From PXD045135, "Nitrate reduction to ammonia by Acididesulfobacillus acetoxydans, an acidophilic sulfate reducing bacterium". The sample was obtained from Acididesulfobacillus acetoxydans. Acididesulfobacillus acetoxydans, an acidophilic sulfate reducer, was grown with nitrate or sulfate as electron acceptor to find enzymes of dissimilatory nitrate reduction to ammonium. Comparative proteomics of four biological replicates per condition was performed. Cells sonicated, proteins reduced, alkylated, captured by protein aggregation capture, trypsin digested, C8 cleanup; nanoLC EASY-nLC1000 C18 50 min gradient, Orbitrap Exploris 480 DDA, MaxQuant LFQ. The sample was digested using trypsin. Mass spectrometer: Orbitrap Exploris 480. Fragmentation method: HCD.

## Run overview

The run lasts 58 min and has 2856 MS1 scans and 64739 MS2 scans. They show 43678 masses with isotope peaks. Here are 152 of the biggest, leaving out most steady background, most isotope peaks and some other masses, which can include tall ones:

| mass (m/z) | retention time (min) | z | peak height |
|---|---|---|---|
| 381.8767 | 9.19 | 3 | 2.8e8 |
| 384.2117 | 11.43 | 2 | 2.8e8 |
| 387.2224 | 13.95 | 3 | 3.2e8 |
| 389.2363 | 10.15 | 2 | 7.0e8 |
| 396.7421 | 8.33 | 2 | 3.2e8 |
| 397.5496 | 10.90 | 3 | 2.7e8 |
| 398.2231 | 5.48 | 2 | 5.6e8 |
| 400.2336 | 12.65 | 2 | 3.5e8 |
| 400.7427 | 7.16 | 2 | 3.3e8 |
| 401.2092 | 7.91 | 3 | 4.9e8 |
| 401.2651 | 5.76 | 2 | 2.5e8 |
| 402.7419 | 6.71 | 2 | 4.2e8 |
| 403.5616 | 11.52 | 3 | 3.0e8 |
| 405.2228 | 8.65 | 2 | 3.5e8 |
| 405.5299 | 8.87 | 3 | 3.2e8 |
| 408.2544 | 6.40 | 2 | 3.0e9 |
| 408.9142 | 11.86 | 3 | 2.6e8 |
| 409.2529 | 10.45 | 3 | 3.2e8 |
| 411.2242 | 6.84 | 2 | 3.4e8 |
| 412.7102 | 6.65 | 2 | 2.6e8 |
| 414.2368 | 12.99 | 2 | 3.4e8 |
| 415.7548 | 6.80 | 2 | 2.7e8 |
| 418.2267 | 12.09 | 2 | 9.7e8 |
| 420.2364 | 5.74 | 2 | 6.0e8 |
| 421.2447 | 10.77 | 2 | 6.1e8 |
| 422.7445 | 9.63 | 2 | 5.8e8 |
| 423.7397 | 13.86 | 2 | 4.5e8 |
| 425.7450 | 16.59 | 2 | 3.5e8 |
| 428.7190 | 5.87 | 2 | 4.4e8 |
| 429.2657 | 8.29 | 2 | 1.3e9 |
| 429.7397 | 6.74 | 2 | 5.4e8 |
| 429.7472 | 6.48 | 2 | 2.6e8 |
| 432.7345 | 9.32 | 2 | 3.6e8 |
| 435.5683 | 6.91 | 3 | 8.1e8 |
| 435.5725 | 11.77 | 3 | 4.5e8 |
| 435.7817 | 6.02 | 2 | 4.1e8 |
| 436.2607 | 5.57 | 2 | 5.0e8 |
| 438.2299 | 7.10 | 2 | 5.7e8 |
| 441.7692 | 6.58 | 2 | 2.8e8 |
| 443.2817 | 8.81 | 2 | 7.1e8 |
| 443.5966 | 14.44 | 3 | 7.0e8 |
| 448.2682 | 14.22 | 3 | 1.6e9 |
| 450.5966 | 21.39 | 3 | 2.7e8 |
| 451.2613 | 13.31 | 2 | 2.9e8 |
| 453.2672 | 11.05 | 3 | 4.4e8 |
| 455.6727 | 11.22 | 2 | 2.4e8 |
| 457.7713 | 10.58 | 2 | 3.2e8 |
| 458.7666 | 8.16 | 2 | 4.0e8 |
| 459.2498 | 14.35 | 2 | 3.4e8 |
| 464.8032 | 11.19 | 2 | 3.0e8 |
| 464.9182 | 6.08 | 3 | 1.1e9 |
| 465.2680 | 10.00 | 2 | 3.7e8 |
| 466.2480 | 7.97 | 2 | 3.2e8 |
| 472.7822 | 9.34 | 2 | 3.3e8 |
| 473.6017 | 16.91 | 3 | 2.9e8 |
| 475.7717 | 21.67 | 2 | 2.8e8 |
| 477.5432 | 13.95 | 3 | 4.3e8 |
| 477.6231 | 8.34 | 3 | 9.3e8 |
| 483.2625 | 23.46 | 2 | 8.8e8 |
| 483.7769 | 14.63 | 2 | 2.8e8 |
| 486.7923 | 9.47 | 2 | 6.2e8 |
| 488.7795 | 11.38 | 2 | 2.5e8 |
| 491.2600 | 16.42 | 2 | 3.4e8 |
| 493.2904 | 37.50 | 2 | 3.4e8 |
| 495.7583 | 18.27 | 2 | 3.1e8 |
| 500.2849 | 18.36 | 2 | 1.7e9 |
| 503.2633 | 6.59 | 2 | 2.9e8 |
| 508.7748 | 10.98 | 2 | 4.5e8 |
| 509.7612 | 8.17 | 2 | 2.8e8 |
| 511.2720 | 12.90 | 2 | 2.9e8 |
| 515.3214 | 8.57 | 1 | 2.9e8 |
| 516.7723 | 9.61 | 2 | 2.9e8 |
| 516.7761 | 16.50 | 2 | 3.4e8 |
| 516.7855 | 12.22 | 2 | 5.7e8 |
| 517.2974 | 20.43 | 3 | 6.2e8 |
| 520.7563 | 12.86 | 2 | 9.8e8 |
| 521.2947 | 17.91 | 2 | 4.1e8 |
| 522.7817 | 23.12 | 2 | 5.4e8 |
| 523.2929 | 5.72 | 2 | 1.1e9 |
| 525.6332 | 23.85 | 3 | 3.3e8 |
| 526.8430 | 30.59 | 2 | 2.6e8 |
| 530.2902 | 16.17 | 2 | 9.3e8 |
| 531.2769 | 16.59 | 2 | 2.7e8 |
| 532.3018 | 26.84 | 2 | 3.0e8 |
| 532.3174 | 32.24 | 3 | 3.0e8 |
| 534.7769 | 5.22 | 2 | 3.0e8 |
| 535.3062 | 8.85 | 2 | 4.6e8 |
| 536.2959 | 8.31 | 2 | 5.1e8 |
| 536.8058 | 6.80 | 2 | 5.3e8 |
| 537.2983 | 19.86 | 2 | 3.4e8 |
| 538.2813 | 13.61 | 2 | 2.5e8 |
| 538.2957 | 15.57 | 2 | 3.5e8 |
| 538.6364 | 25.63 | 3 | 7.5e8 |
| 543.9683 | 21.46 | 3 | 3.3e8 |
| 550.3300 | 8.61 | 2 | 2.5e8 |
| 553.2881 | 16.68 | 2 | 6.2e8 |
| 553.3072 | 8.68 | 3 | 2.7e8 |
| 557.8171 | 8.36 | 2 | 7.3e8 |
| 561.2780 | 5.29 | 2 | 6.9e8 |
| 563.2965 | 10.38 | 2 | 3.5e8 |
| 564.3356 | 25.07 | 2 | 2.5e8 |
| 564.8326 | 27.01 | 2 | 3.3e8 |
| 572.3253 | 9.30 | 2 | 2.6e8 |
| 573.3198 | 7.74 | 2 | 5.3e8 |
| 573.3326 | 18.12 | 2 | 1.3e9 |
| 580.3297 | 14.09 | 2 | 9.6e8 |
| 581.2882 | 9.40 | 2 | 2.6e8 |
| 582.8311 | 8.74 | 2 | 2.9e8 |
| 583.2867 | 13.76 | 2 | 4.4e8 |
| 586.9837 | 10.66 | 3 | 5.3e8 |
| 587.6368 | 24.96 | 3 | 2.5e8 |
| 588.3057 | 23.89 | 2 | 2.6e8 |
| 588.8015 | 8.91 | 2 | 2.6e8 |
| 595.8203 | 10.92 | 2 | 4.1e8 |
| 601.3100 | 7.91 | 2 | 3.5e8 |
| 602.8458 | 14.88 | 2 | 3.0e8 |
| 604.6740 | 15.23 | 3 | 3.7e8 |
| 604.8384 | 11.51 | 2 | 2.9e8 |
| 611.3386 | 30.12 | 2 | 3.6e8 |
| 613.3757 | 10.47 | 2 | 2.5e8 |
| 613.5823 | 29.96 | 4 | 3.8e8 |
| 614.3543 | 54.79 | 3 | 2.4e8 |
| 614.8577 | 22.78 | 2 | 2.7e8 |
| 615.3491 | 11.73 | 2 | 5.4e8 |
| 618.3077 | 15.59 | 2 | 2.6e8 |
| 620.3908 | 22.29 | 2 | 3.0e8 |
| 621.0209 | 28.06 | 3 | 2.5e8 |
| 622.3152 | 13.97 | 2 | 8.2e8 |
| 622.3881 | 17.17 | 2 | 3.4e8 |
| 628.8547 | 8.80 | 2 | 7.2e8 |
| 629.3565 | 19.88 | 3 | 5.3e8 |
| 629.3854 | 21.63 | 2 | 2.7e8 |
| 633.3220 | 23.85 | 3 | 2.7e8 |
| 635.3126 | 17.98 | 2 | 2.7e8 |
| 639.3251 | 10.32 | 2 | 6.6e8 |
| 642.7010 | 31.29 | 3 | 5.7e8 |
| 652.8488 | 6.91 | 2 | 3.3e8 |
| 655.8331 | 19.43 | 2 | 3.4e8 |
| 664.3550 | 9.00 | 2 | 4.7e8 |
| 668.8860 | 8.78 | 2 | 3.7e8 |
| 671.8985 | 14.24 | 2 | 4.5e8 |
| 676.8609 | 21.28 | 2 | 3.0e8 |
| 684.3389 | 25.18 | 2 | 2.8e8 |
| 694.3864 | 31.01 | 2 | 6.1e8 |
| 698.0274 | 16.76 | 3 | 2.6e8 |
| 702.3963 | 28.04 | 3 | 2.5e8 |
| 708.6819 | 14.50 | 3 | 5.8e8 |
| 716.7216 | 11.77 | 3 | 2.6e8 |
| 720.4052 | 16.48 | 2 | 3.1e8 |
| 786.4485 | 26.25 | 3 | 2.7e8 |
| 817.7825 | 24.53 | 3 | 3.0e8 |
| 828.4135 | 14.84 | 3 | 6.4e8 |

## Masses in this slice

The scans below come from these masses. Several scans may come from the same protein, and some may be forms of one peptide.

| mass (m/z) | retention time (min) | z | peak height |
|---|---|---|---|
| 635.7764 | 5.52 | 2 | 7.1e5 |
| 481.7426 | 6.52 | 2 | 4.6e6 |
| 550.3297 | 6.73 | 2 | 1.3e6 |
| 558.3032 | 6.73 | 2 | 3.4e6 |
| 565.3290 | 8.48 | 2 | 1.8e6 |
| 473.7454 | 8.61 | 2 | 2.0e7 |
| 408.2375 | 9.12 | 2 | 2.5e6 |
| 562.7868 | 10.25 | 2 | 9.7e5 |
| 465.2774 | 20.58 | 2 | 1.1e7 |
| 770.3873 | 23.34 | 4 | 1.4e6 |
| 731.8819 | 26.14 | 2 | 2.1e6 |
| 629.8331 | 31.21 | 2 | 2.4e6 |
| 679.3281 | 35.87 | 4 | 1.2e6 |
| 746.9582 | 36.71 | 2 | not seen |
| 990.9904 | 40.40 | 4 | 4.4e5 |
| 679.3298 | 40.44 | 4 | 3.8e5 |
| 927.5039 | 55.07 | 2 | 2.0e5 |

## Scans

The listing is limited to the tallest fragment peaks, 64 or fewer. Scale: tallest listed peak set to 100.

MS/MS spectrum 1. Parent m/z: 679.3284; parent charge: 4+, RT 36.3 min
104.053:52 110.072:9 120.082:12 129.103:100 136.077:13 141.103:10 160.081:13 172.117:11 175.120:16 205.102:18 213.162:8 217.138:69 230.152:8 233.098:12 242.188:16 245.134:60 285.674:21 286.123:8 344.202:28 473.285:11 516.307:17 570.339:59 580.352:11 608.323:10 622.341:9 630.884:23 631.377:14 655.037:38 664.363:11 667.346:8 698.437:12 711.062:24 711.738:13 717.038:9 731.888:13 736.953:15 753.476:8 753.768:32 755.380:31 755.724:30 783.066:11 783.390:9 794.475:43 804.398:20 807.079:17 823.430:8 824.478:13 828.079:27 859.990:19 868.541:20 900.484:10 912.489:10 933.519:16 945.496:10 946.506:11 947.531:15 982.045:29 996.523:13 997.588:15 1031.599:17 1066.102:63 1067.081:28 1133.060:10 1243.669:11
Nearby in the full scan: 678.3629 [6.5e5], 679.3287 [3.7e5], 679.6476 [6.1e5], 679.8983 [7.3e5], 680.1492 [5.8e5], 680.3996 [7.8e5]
Annotated peaks:
mz,ion
175.120,y1
731.888,y12++
945.496,y16++
717.038,y19+++
755.380,y20+++
804.398,y21+++
828.079,y22+++
233.098,b2
286.123,b3-H2O
205.102,a2
104.053,Imm-M
Proposed peptide: MTAM(+15.99)DSATNNAKEMIDRLTLAMNR (prob. 90%)
Protein: ATP synthase gamma chain (atpG, A0A8S0XUT9)
Another precursor seems to contribute: MLVLKPAPFMDIVTKYGIKPGAVAR [z=4] - b2 245.134, b3 344.202, y5 473.285, y6 570.339, y7 698.437, b7 753.476, y9 868.541, b11 1243.669

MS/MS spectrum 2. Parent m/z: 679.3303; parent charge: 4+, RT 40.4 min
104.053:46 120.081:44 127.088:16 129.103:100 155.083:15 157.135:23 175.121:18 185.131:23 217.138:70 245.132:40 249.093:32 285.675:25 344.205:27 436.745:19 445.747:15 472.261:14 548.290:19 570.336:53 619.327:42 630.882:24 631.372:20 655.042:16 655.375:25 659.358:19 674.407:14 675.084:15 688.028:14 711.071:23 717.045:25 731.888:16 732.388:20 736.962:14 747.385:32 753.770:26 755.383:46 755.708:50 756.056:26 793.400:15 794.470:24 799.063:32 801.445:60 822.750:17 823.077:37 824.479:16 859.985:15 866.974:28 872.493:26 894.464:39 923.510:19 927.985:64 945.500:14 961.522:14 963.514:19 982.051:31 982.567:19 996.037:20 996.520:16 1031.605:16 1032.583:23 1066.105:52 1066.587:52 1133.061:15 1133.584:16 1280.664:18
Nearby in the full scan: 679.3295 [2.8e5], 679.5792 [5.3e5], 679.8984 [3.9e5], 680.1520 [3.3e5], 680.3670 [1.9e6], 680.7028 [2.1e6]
Same precursor as scan 1, but 4 min later. A modification may sit on another residue here, which would move the fragments between the two sites. Recurring here: scan 1's y1, y12++, y16++, y19+++ and y20+++.
Annotated peaks:
mz,ion
175.121,y1
731.888,y12++
945.500,y16++
688.028,y18+++
717.045,y19+++
755.383,y20+++
799.063,y21+++
822.750,y22+++
249.093,b2
801.445,y7-NH3
675.084,p-NH3++++
104.053,Imm-M
732.388,y12++ iso1
823.077,y22+++ iso1
Proposed peptide: M(+15.99)TAMDSATNNAKEMIDRLTLAMNR (prob. 65%); or MTAM(+15.99)DSATNNAKEMIDRLTLAMNR (prob. 25%)
The peaks do not settle the modification site.
Protein: ATP synthase gamma chain (atpG, A0A8S0XUT9)

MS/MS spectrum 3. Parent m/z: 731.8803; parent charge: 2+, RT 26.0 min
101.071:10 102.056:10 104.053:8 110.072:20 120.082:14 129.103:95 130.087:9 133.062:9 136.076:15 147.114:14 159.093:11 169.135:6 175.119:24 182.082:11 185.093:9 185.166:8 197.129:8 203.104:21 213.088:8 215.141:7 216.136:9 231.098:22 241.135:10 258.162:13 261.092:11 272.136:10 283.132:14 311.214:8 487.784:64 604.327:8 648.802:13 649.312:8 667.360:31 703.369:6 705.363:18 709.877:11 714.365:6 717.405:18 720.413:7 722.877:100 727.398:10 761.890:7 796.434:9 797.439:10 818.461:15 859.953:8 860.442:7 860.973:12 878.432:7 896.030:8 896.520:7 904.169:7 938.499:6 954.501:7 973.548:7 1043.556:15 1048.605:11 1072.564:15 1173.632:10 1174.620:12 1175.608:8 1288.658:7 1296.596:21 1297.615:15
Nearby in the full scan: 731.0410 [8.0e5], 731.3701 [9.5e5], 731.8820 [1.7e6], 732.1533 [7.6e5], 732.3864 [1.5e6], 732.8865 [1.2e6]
Annotated peaks:
mz,ion
175.119,y1
604.327,y5
705.363,y6
818.461,y7
487.784,y8++
667.360,y11++
261.092,b2
1043.556,b9
1288.658,b11
272.136,y2-NH3
1072.564,y9-NH3
954.501,b8-H2O
102.056,a1
722.877,p-H2O++
104.053,Imm-M
Proposed peptide: EMIDRLTLAMNR (prob. 99%)
Protein: ATP synthase gamma chain (atpG, A0A8S0XUT9)

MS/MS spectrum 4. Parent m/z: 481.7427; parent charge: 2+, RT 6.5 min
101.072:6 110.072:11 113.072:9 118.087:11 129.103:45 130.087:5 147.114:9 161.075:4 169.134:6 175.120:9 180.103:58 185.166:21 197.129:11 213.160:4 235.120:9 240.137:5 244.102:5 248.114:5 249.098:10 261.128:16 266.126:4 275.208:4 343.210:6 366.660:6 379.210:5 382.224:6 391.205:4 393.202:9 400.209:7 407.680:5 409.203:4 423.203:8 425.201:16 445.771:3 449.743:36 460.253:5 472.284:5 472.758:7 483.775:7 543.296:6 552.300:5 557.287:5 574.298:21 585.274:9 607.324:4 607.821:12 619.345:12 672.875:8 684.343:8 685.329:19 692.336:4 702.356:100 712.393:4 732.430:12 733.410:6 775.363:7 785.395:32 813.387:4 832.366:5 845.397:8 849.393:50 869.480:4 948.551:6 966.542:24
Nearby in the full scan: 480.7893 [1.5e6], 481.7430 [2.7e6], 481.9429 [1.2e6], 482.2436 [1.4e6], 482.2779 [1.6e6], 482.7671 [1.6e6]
Annotated peaks:
mz,ion
118.087,y1
460.253,y4
574.298,y5
702.356,y6
849.393,y7
425.201,y7++
261.128,b2
845.397,b7
423.203,b7++
684.343,y6-H2O
685.329,y6-NH3
785.395,y7-CH4SO
832.366,y7-NH3
393.202,y7-CH4SO++
197.129,b2-CH4SO
449.743,p-CH4SO++
101.072,Imm-Q
Proposed peptide: IM(+15.99)QNRGEV (prob. 99%)
Protein: 4Fe-4S ferredoxin-type, iron-sulphur binding domain protein (DEACI_0470, A0A8S0WVT0)
Another precursor seems to contribute: VLQHPHISAGEKK [z=3] - y1 147.114, b2 213.160, y2 275.208, y6 619.345, b6 712.393, y7 732.430, y9 966.542

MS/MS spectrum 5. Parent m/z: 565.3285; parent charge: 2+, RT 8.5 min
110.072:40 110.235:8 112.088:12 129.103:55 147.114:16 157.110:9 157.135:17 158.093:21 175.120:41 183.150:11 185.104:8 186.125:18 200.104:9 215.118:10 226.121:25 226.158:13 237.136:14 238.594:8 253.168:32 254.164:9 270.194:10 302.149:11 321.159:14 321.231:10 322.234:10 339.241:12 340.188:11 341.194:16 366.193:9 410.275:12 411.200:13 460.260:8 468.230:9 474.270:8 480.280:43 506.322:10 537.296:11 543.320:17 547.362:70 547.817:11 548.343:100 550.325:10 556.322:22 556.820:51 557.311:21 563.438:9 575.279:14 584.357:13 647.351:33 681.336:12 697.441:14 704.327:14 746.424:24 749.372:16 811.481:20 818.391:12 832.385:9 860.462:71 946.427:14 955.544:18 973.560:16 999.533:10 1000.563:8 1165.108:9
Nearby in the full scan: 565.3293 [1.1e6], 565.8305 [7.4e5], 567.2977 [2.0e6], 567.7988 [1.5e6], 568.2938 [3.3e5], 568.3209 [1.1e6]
Annotated peaks:
mz,ion
175.120,y1
647.351,y6
746.424,y7
860.462,y8
270.194,b2
584.357,b5
697.441,b6
811.481,b7
955.544,b9
157.110,y1-H2O
158.093,y1-NH3
215.118,y2-NH3
302.149,y3-NH3
999.533,y9-NH3
253.168,b2-NH3
556.322,p-H2O++
556.820,p-NH3++
112.088,Imm-R-NH3
Proposed peptide: IRNVTINSGR (prob. 99%)
Protein: FtsX-like permease family (DEACI_0134, A0A8S0W1L6)
Another precursor seems to contribute: ALNQEDGEVR [z=2] - y5 575.279, y6 704.327, y7 832.385, y8 946.427

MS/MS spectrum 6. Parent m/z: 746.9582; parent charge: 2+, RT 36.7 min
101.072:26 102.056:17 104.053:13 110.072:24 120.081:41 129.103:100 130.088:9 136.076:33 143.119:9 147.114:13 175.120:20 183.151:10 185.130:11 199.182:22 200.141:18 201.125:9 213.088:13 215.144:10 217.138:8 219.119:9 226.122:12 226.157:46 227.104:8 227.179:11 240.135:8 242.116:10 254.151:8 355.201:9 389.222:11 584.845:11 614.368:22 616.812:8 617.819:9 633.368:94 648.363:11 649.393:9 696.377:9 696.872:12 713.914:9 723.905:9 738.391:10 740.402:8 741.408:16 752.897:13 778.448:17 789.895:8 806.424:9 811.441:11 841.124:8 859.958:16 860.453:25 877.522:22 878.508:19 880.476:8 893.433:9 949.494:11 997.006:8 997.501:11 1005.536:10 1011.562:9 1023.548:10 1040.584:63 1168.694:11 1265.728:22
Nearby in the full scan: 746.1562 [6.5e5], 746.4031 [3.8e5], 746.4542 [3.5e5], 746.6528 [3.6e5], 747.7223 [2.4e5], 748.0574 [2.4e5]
Annotated peaks:
mz,ion
175.120,y1
649.393,y5
778.448,y6
877.522,y7
1040.584,y8
1168.694,y9
584.845,y9++
1265.728,y10
633.368,y10++
227.179,b2
1023.548,y8-NH3
199.182,a2
389.222,internal-PKY
102.056,Imm-E
120.081,Imm-F
136.076,Imm-Y
Proposed peptide: LLPKYVETLIFR at M+1 (prob. 99%)
Protein: ATP synthase gamma chain (atpG, A0A8S0XUT9)

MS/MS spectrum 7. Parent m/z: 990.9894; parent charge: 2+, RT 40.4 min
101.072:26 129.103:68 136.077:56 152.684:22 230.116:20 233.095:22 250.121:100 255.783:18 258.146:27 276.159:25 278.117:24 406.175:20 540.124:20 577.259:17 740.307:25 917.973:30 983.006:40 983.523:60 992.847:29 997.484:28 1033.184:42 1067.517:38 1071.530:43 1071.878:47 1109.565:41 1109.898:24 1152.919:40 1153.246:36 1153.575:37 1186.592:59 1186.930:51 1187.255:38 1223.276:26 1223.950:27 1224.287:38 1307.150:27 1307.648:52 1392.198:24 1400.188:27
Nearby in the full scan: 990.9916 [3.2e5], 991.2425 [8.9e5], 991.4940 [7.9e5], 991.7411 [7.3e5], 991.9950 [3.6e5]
Annotated peaks:
mz,ion
276.159,y2
1071.530,y9
1186.592,b10
129.103,y1-H2O
258.146,y2-H2O
136.077,Imm-Y
Proposed peptide: K(+42.01)GYSIFDGLYAYLGDEK (prob. 50%); or KGYSIFDGLYAYLGDEK(+42.01) (prob. 5%)
The peaks do not settle the modification site.
Protein: Chromate resistance exported protein (DEACI_0945, A0A8S0XDD4), if the peptide is right

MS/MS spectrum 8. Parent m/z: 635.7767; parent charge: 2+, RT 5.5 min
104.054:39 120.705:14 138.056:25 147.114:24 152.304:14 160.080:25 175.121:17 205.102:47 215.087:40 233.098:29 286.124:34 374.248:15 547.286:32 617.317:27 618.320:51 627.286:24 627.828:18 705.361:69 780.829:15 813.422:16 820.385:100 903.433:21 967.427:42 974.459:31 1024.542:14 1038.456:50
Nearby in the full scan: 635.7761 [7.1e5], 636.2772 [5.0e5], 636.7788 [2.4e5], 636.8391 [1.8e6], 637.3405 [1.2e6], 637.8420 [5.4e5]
Annotated peaks:
mz,ion
147.114,y1
547.286,y5
618.320,y6
705.361,y7
820.385,y8
967.427,y9
1038.456,y10
233.098,b2
974.459,y10-CH4SO
215.087,b2-H2O
286.124,b3-H2O
205.102,a2
104.054,Imm-M
Proposed peptide: MTAM(+15.99)DSATNNAK (prob. 99%)
Protein: ATP synthase gamma chain (atpG, A0A8S0XUT9)

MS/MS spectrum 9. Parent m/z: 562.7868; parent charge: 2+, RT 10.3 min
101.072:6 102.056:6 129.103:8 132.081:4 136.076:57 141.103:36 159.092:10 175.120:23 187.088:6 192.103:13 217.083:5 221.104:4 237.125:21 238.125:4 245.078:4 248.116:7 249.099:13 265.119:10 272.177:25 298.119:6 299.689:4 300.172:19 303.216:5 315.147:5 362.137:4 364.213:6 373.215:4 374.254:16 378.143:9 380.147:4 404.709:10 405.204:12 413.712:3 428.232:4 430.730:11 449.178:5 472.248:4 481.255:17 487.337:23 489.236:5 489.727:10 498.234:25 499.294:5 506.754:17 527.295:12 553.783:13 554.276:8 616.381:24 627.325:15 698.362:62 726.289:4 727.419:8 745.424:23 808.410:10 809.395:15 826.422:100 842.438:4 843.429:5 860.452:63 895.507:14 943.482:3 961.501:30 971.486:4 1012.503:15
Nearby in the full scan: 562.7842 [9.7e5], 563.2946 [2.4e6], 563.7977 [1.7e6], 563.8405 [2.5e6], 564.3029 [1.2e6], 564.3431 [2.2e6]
Annotated peaks:
mz,ion
175.120,y1
489.236,b5
553.783,p-H2O++
554.276,p-NH3++
101.072,Imm-Q
136.076,Imm-Y
Proposed peptide: VSTNSGLYQR (prob. 60%)
Protein: Altronate hydrolase (DEACI_0489, A0A8S0WIC2), if the peptide is right
Another precursor seems to contribute: IWQAESHVR [z=2] - b2 300.172, b3 428.232, y5 627.325, y6 698.362, y7 826.422, y8 1012.503

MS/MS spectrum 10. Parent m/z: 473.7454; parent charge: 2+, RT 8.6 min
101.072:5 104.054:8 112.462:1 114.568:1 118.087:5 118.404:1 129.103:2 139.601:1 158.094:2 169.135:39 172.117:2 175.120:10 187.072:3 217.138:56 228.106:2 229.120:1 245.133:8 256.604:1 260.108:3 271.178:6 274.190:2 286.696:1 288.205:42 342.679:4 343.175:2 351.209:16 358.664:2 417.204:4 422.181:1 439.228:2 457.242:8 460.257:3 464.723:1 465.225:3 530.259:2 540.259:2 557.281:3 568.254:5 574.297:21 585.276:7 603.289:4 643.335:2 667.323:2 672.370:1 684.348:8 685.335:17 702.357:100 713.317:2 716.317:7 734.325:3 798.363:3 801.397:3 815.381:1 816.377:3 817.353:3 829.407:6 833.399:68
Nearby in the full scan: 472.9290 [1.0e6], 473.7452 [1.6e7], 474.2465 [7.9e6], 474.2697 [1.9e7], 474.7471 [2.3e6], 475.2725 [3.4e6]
Against scan 4, this peptide measures about 15.99 Da lighter. Recurring here: that scan's y1, y4, y5 and y6. Moved by the same mass, divided by the ion's charge: that scan's b2 to 245.133, b7 to 829.407, y7 to 833.399, y7++ to 417.204.
Annotated peaks:
mz,ion
118.087,y1
460.257,y4
574.297,y5
702.357,y6
833.399,y7
417.204,y7++
245.133,b2
643.335,b5
829.407,b7
229.120,y2-H2O
684.348,y6-H2O
685.335,y6-NH3
342.679,y6-H2O++
815.381,y7-H2O
816.377,y7-NH3
217.138,a2
187.072,internal-GE
260.108,internal-MQ
343.175,internal-RGE
101.072,Imm-Q
104.054,Imm-M
Proposed peptide: IMQNRGEV (prob. 99%)
Protein: 4Fe-4S ferredoxin-type, iron-sulphur binding domain protein (DEACI_0470, A0A8S0WVT0)

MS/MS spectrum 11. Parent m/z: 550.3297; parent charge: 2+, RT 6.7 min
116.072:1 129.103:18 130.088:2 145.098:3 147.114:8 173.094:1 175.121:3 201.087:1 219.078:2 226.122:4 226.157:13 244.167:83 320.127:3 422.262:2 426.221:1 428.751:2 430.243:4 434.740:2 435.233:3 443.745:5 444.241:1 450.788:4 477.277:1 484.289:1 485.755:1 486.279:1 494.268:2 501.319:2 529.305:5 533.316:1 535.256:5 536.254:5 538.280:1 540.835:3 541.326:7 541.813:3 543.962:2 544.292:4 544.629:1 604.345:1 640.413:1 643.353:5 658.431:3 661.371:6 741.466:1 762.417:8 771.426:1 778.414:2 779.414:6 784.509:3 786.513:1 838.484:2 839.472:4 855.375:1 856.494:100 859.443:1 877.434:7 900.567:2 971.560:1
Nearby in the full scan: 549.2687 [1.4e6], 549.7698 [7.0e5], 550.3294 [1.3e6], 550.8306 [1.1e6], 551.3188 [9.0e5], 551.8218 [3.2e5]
Annotated peaks:
mz,ion
147.114,y1
244.167,y2
640.413,b5
741.466,b6
856.494,b7
428.751,b7++
477.277,b8++
129.103,y1-H2O
130.088,y1-NH3
226.157,y2-H2O
838.484,b7-H2O
839.472,b7-NH3
541.326,p-H2O++
541.813,p-NH3++
Proposed peptide: LREKLTDPK (prob. 95%)
Protein: Stage 0 sporulation protein A homolog (DEACI_3348, A0A8S0W9K8)

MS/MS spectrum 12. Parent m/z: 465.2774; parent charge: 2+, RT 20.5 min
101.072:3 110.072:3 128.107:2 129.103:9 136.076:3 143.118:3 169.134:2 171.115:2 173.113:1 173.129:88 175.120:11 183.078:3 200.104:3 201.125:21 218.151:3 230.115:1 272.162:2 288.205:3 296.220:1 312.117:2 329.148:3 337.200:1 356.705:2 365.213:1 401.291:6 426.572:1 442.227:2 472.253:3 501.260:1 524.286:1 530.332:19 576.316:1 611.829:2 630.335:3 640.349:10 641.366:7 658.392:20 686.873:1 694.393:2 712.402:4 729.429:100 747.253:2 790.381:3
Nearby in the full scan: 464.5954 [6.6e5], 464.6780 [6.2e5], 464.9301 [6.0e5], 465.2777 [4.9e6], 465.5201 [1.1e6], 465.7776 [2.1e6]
Annotated peaks:
mz,ion
175.120,y1
288.205,y2
401.291,y3
530.332,y4
658.392,y5
729.429,y6
365.213,y6++
201.125,b2
272.162,b3
641.366,y5-NH3
712.402,y6-NH3
356.705,y6-NH3++
173.129,a2
200.104,internal-AQ
329.148,internal-AQE
101.072,Imm-Q
Proposed peptide: SIAQEIIR (prob. 99%)
Protein: ATP synthase gamma chain (atpG, A0A8S0XUT9)

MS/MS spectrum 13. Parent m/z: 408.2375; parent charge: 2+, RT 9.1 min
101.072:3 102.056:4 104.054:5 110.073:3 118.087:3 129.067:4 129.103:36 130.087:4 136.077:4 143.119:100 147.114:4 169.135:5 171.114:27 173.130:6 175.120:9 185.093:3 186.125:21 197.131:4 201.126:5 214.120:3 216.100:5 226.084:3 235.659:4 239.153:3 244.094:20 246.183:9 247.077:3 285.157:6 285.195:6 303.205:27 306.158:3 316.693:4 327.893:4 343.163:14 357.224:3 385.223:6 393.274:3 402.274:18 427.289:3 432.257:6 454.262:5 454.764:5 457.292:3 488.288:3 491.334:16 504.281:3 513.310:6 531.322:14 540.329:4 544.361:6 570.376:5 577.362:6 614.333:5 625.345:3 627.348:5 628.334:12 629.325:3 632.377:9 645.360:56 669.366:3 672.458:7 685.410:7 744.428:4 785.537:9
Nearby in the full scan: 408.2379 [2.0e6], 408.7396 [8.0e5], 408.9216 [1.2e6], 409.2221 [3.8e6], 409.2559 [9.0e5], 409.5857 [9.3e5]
Annotated peaks:
mz,ion
118.087,y1
246.183,y2
303.205,y3
402.274,y4
531.322,y5
645.360,y6
744.428,y7
171.114,b2
285.157,b3
285.195,y3-H2O
513.310,y5-H2O
627.348,y6-H2O
628.334,y6-NH3
143.119,a2
186.125,internal-GK
214.120,internal-VN
343.163,internal-VNE
102.056,Imm-E
Proposed peptide: AVNEVGKV (prob. 99%)
Protein: Flagella basal body rod protein (DEACI_0244, A0A8S0WHV4)
Another precursor seems to contribute: AGDPVLKIQRK [z=3] - b2 129.067, y1 147.114, b3 244.094, y4 544.361, y5 672.458, y6 785.537

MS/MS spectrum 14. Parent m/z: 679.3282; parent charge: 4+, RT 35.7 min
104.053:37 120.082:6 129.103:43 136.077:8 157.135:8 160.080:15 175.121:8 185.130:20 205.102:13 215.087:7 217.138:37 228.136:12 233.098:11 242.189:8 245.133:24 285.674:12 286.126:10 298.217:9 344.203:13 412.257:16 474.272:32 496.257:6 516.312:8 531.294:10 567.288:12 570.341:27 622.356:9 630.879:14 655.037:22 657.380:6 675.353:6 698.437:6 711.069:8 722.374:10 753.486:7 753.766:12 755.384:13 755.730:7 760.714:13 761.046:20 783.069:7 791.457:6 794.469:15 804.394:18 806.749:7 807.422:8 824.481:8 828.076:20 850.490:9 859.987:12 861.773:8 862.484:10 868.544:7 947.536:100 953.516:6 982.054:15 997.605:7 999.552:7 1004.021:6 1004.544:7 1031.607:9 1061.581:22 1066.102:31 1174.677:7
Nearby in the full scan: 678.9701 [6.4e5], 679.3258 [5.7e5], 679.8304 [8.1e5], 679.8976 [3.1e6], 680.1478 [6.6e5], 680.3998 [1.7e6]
The same precursor as scan 1. A modification may sit on another residue here, which would move the fragments between the two sites. The peaks in common include that scan's b2, y1, y21+++ and y22+++.
Annotated peaks:
mz,ion
175.121,y1
1004.021,y17++
722.374,y19+++
760.714,y20+++
804.394,y21+++
828.076,y22+++
233.098,b2
657.380,y6-CH4SO
215.087,b2-H2O
286.126,b3-H2O
205.102,a2
104.053,Imm-M
761.046,y20+++ iso1
Proposed peptide: MTAMDSATNNAKEMIDRLTLAM(+15.99)NR (prob. 55%); or MTAMDSATNNAKEM(+15.99)IDRLTLAMNR (prob. 30%)
The peaks do not settle the modification site.
Protein: ATP synthase gamma chain (atpG, A0A8S0XUT9)
Another precursor seems to contribute: LALNPGLIASFSR [z=2] - b2 185.130, b3 298.217, b4 412.257, y4 496.257, y8 850.490, y9 947.536, y10 1061.581, y11 1174.677

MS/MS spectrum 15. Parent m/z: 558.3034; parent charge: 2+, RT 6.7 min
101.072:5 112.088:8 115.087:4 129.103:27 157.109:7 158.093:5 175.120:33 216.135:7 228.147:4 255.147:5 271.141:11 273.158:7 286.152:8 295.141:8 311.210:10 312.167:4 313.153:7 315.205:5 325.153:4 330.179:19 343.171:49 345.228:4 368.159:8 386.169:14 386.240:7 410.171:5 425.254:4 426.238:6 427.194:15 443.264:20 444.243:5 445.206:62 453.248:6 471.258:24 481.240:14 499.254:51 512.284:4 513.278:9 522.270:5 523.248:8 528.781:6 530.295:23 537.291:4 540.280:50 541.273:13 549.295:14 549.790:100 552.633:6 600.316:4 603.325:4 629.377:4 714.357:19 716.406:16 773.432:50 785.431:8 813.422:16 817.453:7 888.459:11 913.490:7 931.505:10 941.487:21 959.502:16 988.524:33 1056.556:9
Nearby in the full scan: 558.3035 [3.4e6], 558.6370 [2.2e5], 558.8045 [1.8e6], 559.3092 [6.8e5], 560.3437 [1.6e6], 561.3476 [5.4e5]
Annotated peaks:
mz,ion
175.120,y1
603.325,y5
716.406,y6
773.432,y7
888.459,y8
959.502,y9
228.147,b2
343.171,b3
513.278,b5
600.316,b6
714.357,b7
813.422,b8
941.487,b9
157.109,y1-H2O
158.093,y1-NH3
286.152,y2-NH3
785.431,a8
913.490,a9
549.295,p-H2O++
549.790,p-NH3++
101.072,Imm-Q
112.088,Imm-R-NH3
Proposed peptide: RADGISNVQR (prob. 99%)
Protein: histidine kinase (DEACI_0176, A0A8S0Y4C4)
Another precursor seems to contribute: KGNTSNAVGLR [z=2] - y3 345.228, y6 629.377, y8 817.453, y9 931.505, y10 988.524

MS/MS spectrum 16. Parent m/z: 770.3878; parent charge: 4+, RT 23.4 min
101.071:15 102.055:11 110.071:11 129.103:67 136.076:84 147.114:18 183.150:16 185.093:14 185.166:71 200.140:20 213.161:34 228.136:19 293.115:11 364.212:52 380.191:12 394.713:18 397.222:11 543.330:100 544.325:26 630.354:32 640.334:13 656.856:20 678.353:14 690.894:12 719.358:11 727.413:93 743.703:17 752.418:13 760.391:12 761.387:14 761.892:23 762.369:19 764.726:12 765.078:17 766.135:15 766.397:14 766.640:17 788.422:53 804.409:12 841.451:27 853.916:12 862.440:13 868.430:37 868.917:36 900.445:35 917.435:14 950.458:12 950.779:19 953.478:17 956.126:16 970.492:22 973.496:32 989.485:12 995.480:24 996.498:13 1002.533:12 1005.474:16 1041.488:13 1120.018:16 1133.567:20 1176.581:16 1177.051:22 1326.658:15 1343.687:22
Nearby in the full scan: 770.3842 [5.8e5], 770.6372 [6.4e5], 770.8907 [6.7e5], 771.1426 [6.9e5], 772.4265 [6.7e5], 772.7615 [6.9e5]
Annotated peaks:
mz,ion
147.114,y1
543.330,y5
630.354,y6
727.413,y7
364.212,y7++
841.451,y8
970.492,y9
1133.567,y10
1343.687,y12
956.126,y24+++
213.161,b2
995.480,b8
868.430,b14++
973.496,b16++
1176.581,b19++
129.103,y1-H2O
953.478,y9-NH3
1326.658,y12-NH3
185.166,a2
766.135,p-NH3++++
185.093,internal-PS
293.115,internal-YE
397.222,internal-PGNK
101.071,Imm-Q
102.055,Imm-E
136.076,Imm-Y
Proposed peptide: LVNDFKDYYASYKQPIYENPSPGNKK (prob. 90%)
Protein: Altronate hydrolase (DEACI_0489, A0A8S0WIC2)

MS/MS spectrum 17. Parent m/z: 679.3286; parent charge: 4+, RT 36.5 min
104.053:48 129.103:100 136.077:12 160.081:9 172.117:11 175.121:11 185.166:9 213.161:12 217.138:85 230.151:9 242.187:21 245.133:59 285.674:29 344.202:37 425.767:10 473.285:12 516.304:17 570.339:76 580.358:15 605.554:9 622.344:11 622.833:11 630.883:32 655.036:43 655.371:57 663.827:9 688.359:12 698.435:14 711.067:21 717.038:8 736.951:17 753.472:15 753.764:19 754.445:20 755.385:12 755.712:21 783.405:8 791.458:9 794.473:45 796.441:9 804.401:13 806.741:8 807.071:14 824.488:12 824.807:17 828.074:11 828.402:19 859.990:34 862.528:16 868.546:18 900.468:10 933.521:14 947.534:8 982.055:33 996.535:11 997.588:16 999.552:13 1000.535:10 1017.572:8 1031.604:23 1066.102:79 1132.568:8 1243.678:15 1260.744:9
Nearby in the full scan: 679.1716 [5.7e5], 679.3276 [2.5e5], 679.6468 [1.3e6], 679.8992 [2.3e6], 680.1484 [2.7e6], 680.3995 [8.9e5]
Annotated peaks:
mz,ion
175.121,y1
717.038,y19+++
1132.568,y20++
755.385,y20+++
804.401,y21+++
828.074,y22+++
688.359,y6-NH3
104.053,Imm-M
828.402,y22+++ iso1
Proposed peptide: MTAM(+15.99)DSATNNAKEMIDRLTLAMNR (prob. 35%); or MTAMDSATNNAKEMIDRLTLAM(+15.99)NR (prob. 10%); or M(+15.99)TAMDSATNNAKEMIDRLTLAMNR (prob. 10%); or MTAMDSATNNAKEM(+15.99)IDRLTLAMNR (prob. 5%)
The peaks do not settle the modification site.
Protein: ATP synthase gamma chain (atpG, A0A8S0XUT9), if the peptide is right
Another precursor seems to contribute: MLVLKPAPFMDIVTKYGIKPGAVAR [z=4] - b2 245.133, b3 344.202, y5 473.285, y6 570.339, y7 698.435, b7 753.472, y9 868.546, y10 1031.604

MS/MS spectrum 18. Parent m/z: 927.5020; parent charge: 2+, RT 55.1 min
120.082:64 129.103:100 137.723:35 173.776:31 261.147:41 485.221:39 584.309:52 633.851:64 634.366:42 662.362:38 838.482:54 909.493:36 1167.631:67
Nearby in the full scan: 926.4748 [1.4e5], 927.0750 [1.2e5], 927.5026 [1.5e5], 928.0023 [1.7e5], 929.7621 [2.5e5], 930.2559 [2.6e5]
Annotated peaks:
mz,ion
261.147,y2
838.482,b8
1167.631,b11
584.309,b11++
633.851,b12++
662.362,b13++
Proposed peptide: (-17.03)-QAAITKEISEIVGGAAALE (prob. 90%)
Protein: ATP synthase gamma chain (atpG, A0A8S0XUT9)

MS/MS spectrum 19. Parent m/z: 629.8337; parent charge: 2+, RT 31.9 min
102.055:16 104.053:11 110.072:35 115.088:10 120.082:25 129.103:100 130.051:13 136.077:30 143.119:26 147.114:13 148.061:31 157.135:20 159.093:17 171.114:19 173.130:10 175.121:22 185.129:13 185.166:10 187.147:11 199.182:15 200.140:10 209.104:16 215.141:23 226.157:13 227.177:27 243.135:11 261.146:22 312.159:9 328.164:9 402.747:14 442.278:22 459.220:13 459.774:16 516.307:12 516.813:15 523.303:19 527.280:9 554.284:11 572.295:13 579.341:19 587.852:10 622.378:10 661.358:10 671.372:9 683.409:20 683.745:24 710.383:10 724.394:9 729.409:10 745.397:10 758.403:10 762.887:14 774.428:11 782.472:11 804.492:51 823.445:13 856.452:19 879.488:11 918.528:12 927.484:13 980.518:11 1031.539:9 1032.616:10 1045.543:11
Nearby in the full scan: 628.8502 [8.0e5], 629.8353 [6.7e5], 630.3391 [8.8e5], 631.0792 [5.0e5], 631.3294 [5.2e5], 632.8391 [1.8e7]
Annotated peaks:
mz,ion
148.061,y1
261.146,y2
243.135,b2
459.220,b4
572.295,b5
671.372,b6
856.452,b9
927.484,b10
130.051,y1-H2O
312.159,b3-H2O
554.284,b5-H2O
710.383,b7-H2O
980.518,b11-H2O
102.055,a1
215.141,a2
Proposed peptide: EISEIVGGAAALE (prob. 99%)
Protein: ATP synthase gamma chain (atpG, A0A8S0XUT9)

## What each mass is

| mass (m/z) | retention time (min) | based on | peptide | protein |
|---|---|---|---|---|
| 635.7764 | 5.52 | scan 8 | MTAM(+15.99)DSATNNAK | atpG |
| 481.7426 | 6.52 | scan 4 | IM(+15.99)QNRGEV | 4Fe-4S ferredoxin-type, iron-sulphur binding domain protein (A0A8S0WVT0) |
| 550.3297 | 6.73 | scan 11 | LREKLTDPK | Stage 0 sporulation protein A homolog (A0A8S0W9K8) |
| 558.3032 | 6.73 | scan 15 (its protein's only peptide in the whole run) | RADGISNVQR | histidine kinase (A0A8S0Y4C4) (rests on one peptide) |
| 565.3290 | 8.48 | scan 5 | IRNVTINSGR | FtsX-like permease family (A0A8S0W1L6) |
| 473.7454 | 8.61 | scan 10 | IMQNRGEV | 4Fe-4S ferredoxin-type, iron-sulphur binding domain protein (A0A8S0WVT0) |
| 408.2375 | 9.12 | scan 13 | AVNEVGKV | Flagella basal body rod protein (A0A8S0WHV4) |
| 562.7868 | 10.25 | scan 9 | VSTNSGLYQR (uncertain) | Altronate hydrolase (A0A8S0WIC2), if the peptide is right |
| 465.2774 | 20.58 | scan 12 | SIAQEIIR | atpG |
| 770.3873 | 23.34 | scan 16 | LVNDFKDYYASYKQPIYENPSPGNKK | Altronate hydrolase (A0A8S0WIC2) |
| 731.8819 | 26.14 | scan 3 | EMIDRLTLAMNR | atpG |
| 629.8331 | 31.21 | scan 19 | EISEIVGGAAALE | atpG |
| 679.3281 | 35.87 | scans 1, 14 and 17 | MTAM(+15.99)DSATNNAKEMIDRLTLAMNR | atpG |
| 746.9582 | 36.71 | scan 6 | LLPKYVETLIFR at M+1 | atpG |
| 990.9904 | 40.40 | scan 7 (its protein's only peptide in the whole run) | K(+42.01)GYSIFDGLYAYLGDEK (only a guess) | Chromate resistance exported protein (A0A8S0XDD4), if the peptide is right (rests on one peptide) |
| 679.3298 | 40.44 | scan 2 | M(+15.99)TAMDSATNNAKEMIDRLTLAMNR (site uncertain) | atpG |
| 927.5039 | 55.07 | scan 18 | (-17.03)-QAAITKEISEIVGGAAALE | atpG |

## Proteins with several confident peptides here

- Scans 1, 2, 3, 6, 8, 12, 14, 18 and 19: 7 peptides of ATP synthase gamma chain (atpG, A0A8S0XUT9). These scans cover residues 148-155, 212-223, 237-260 and 263-281 of its 281 residues. Scan 17 may belong here too.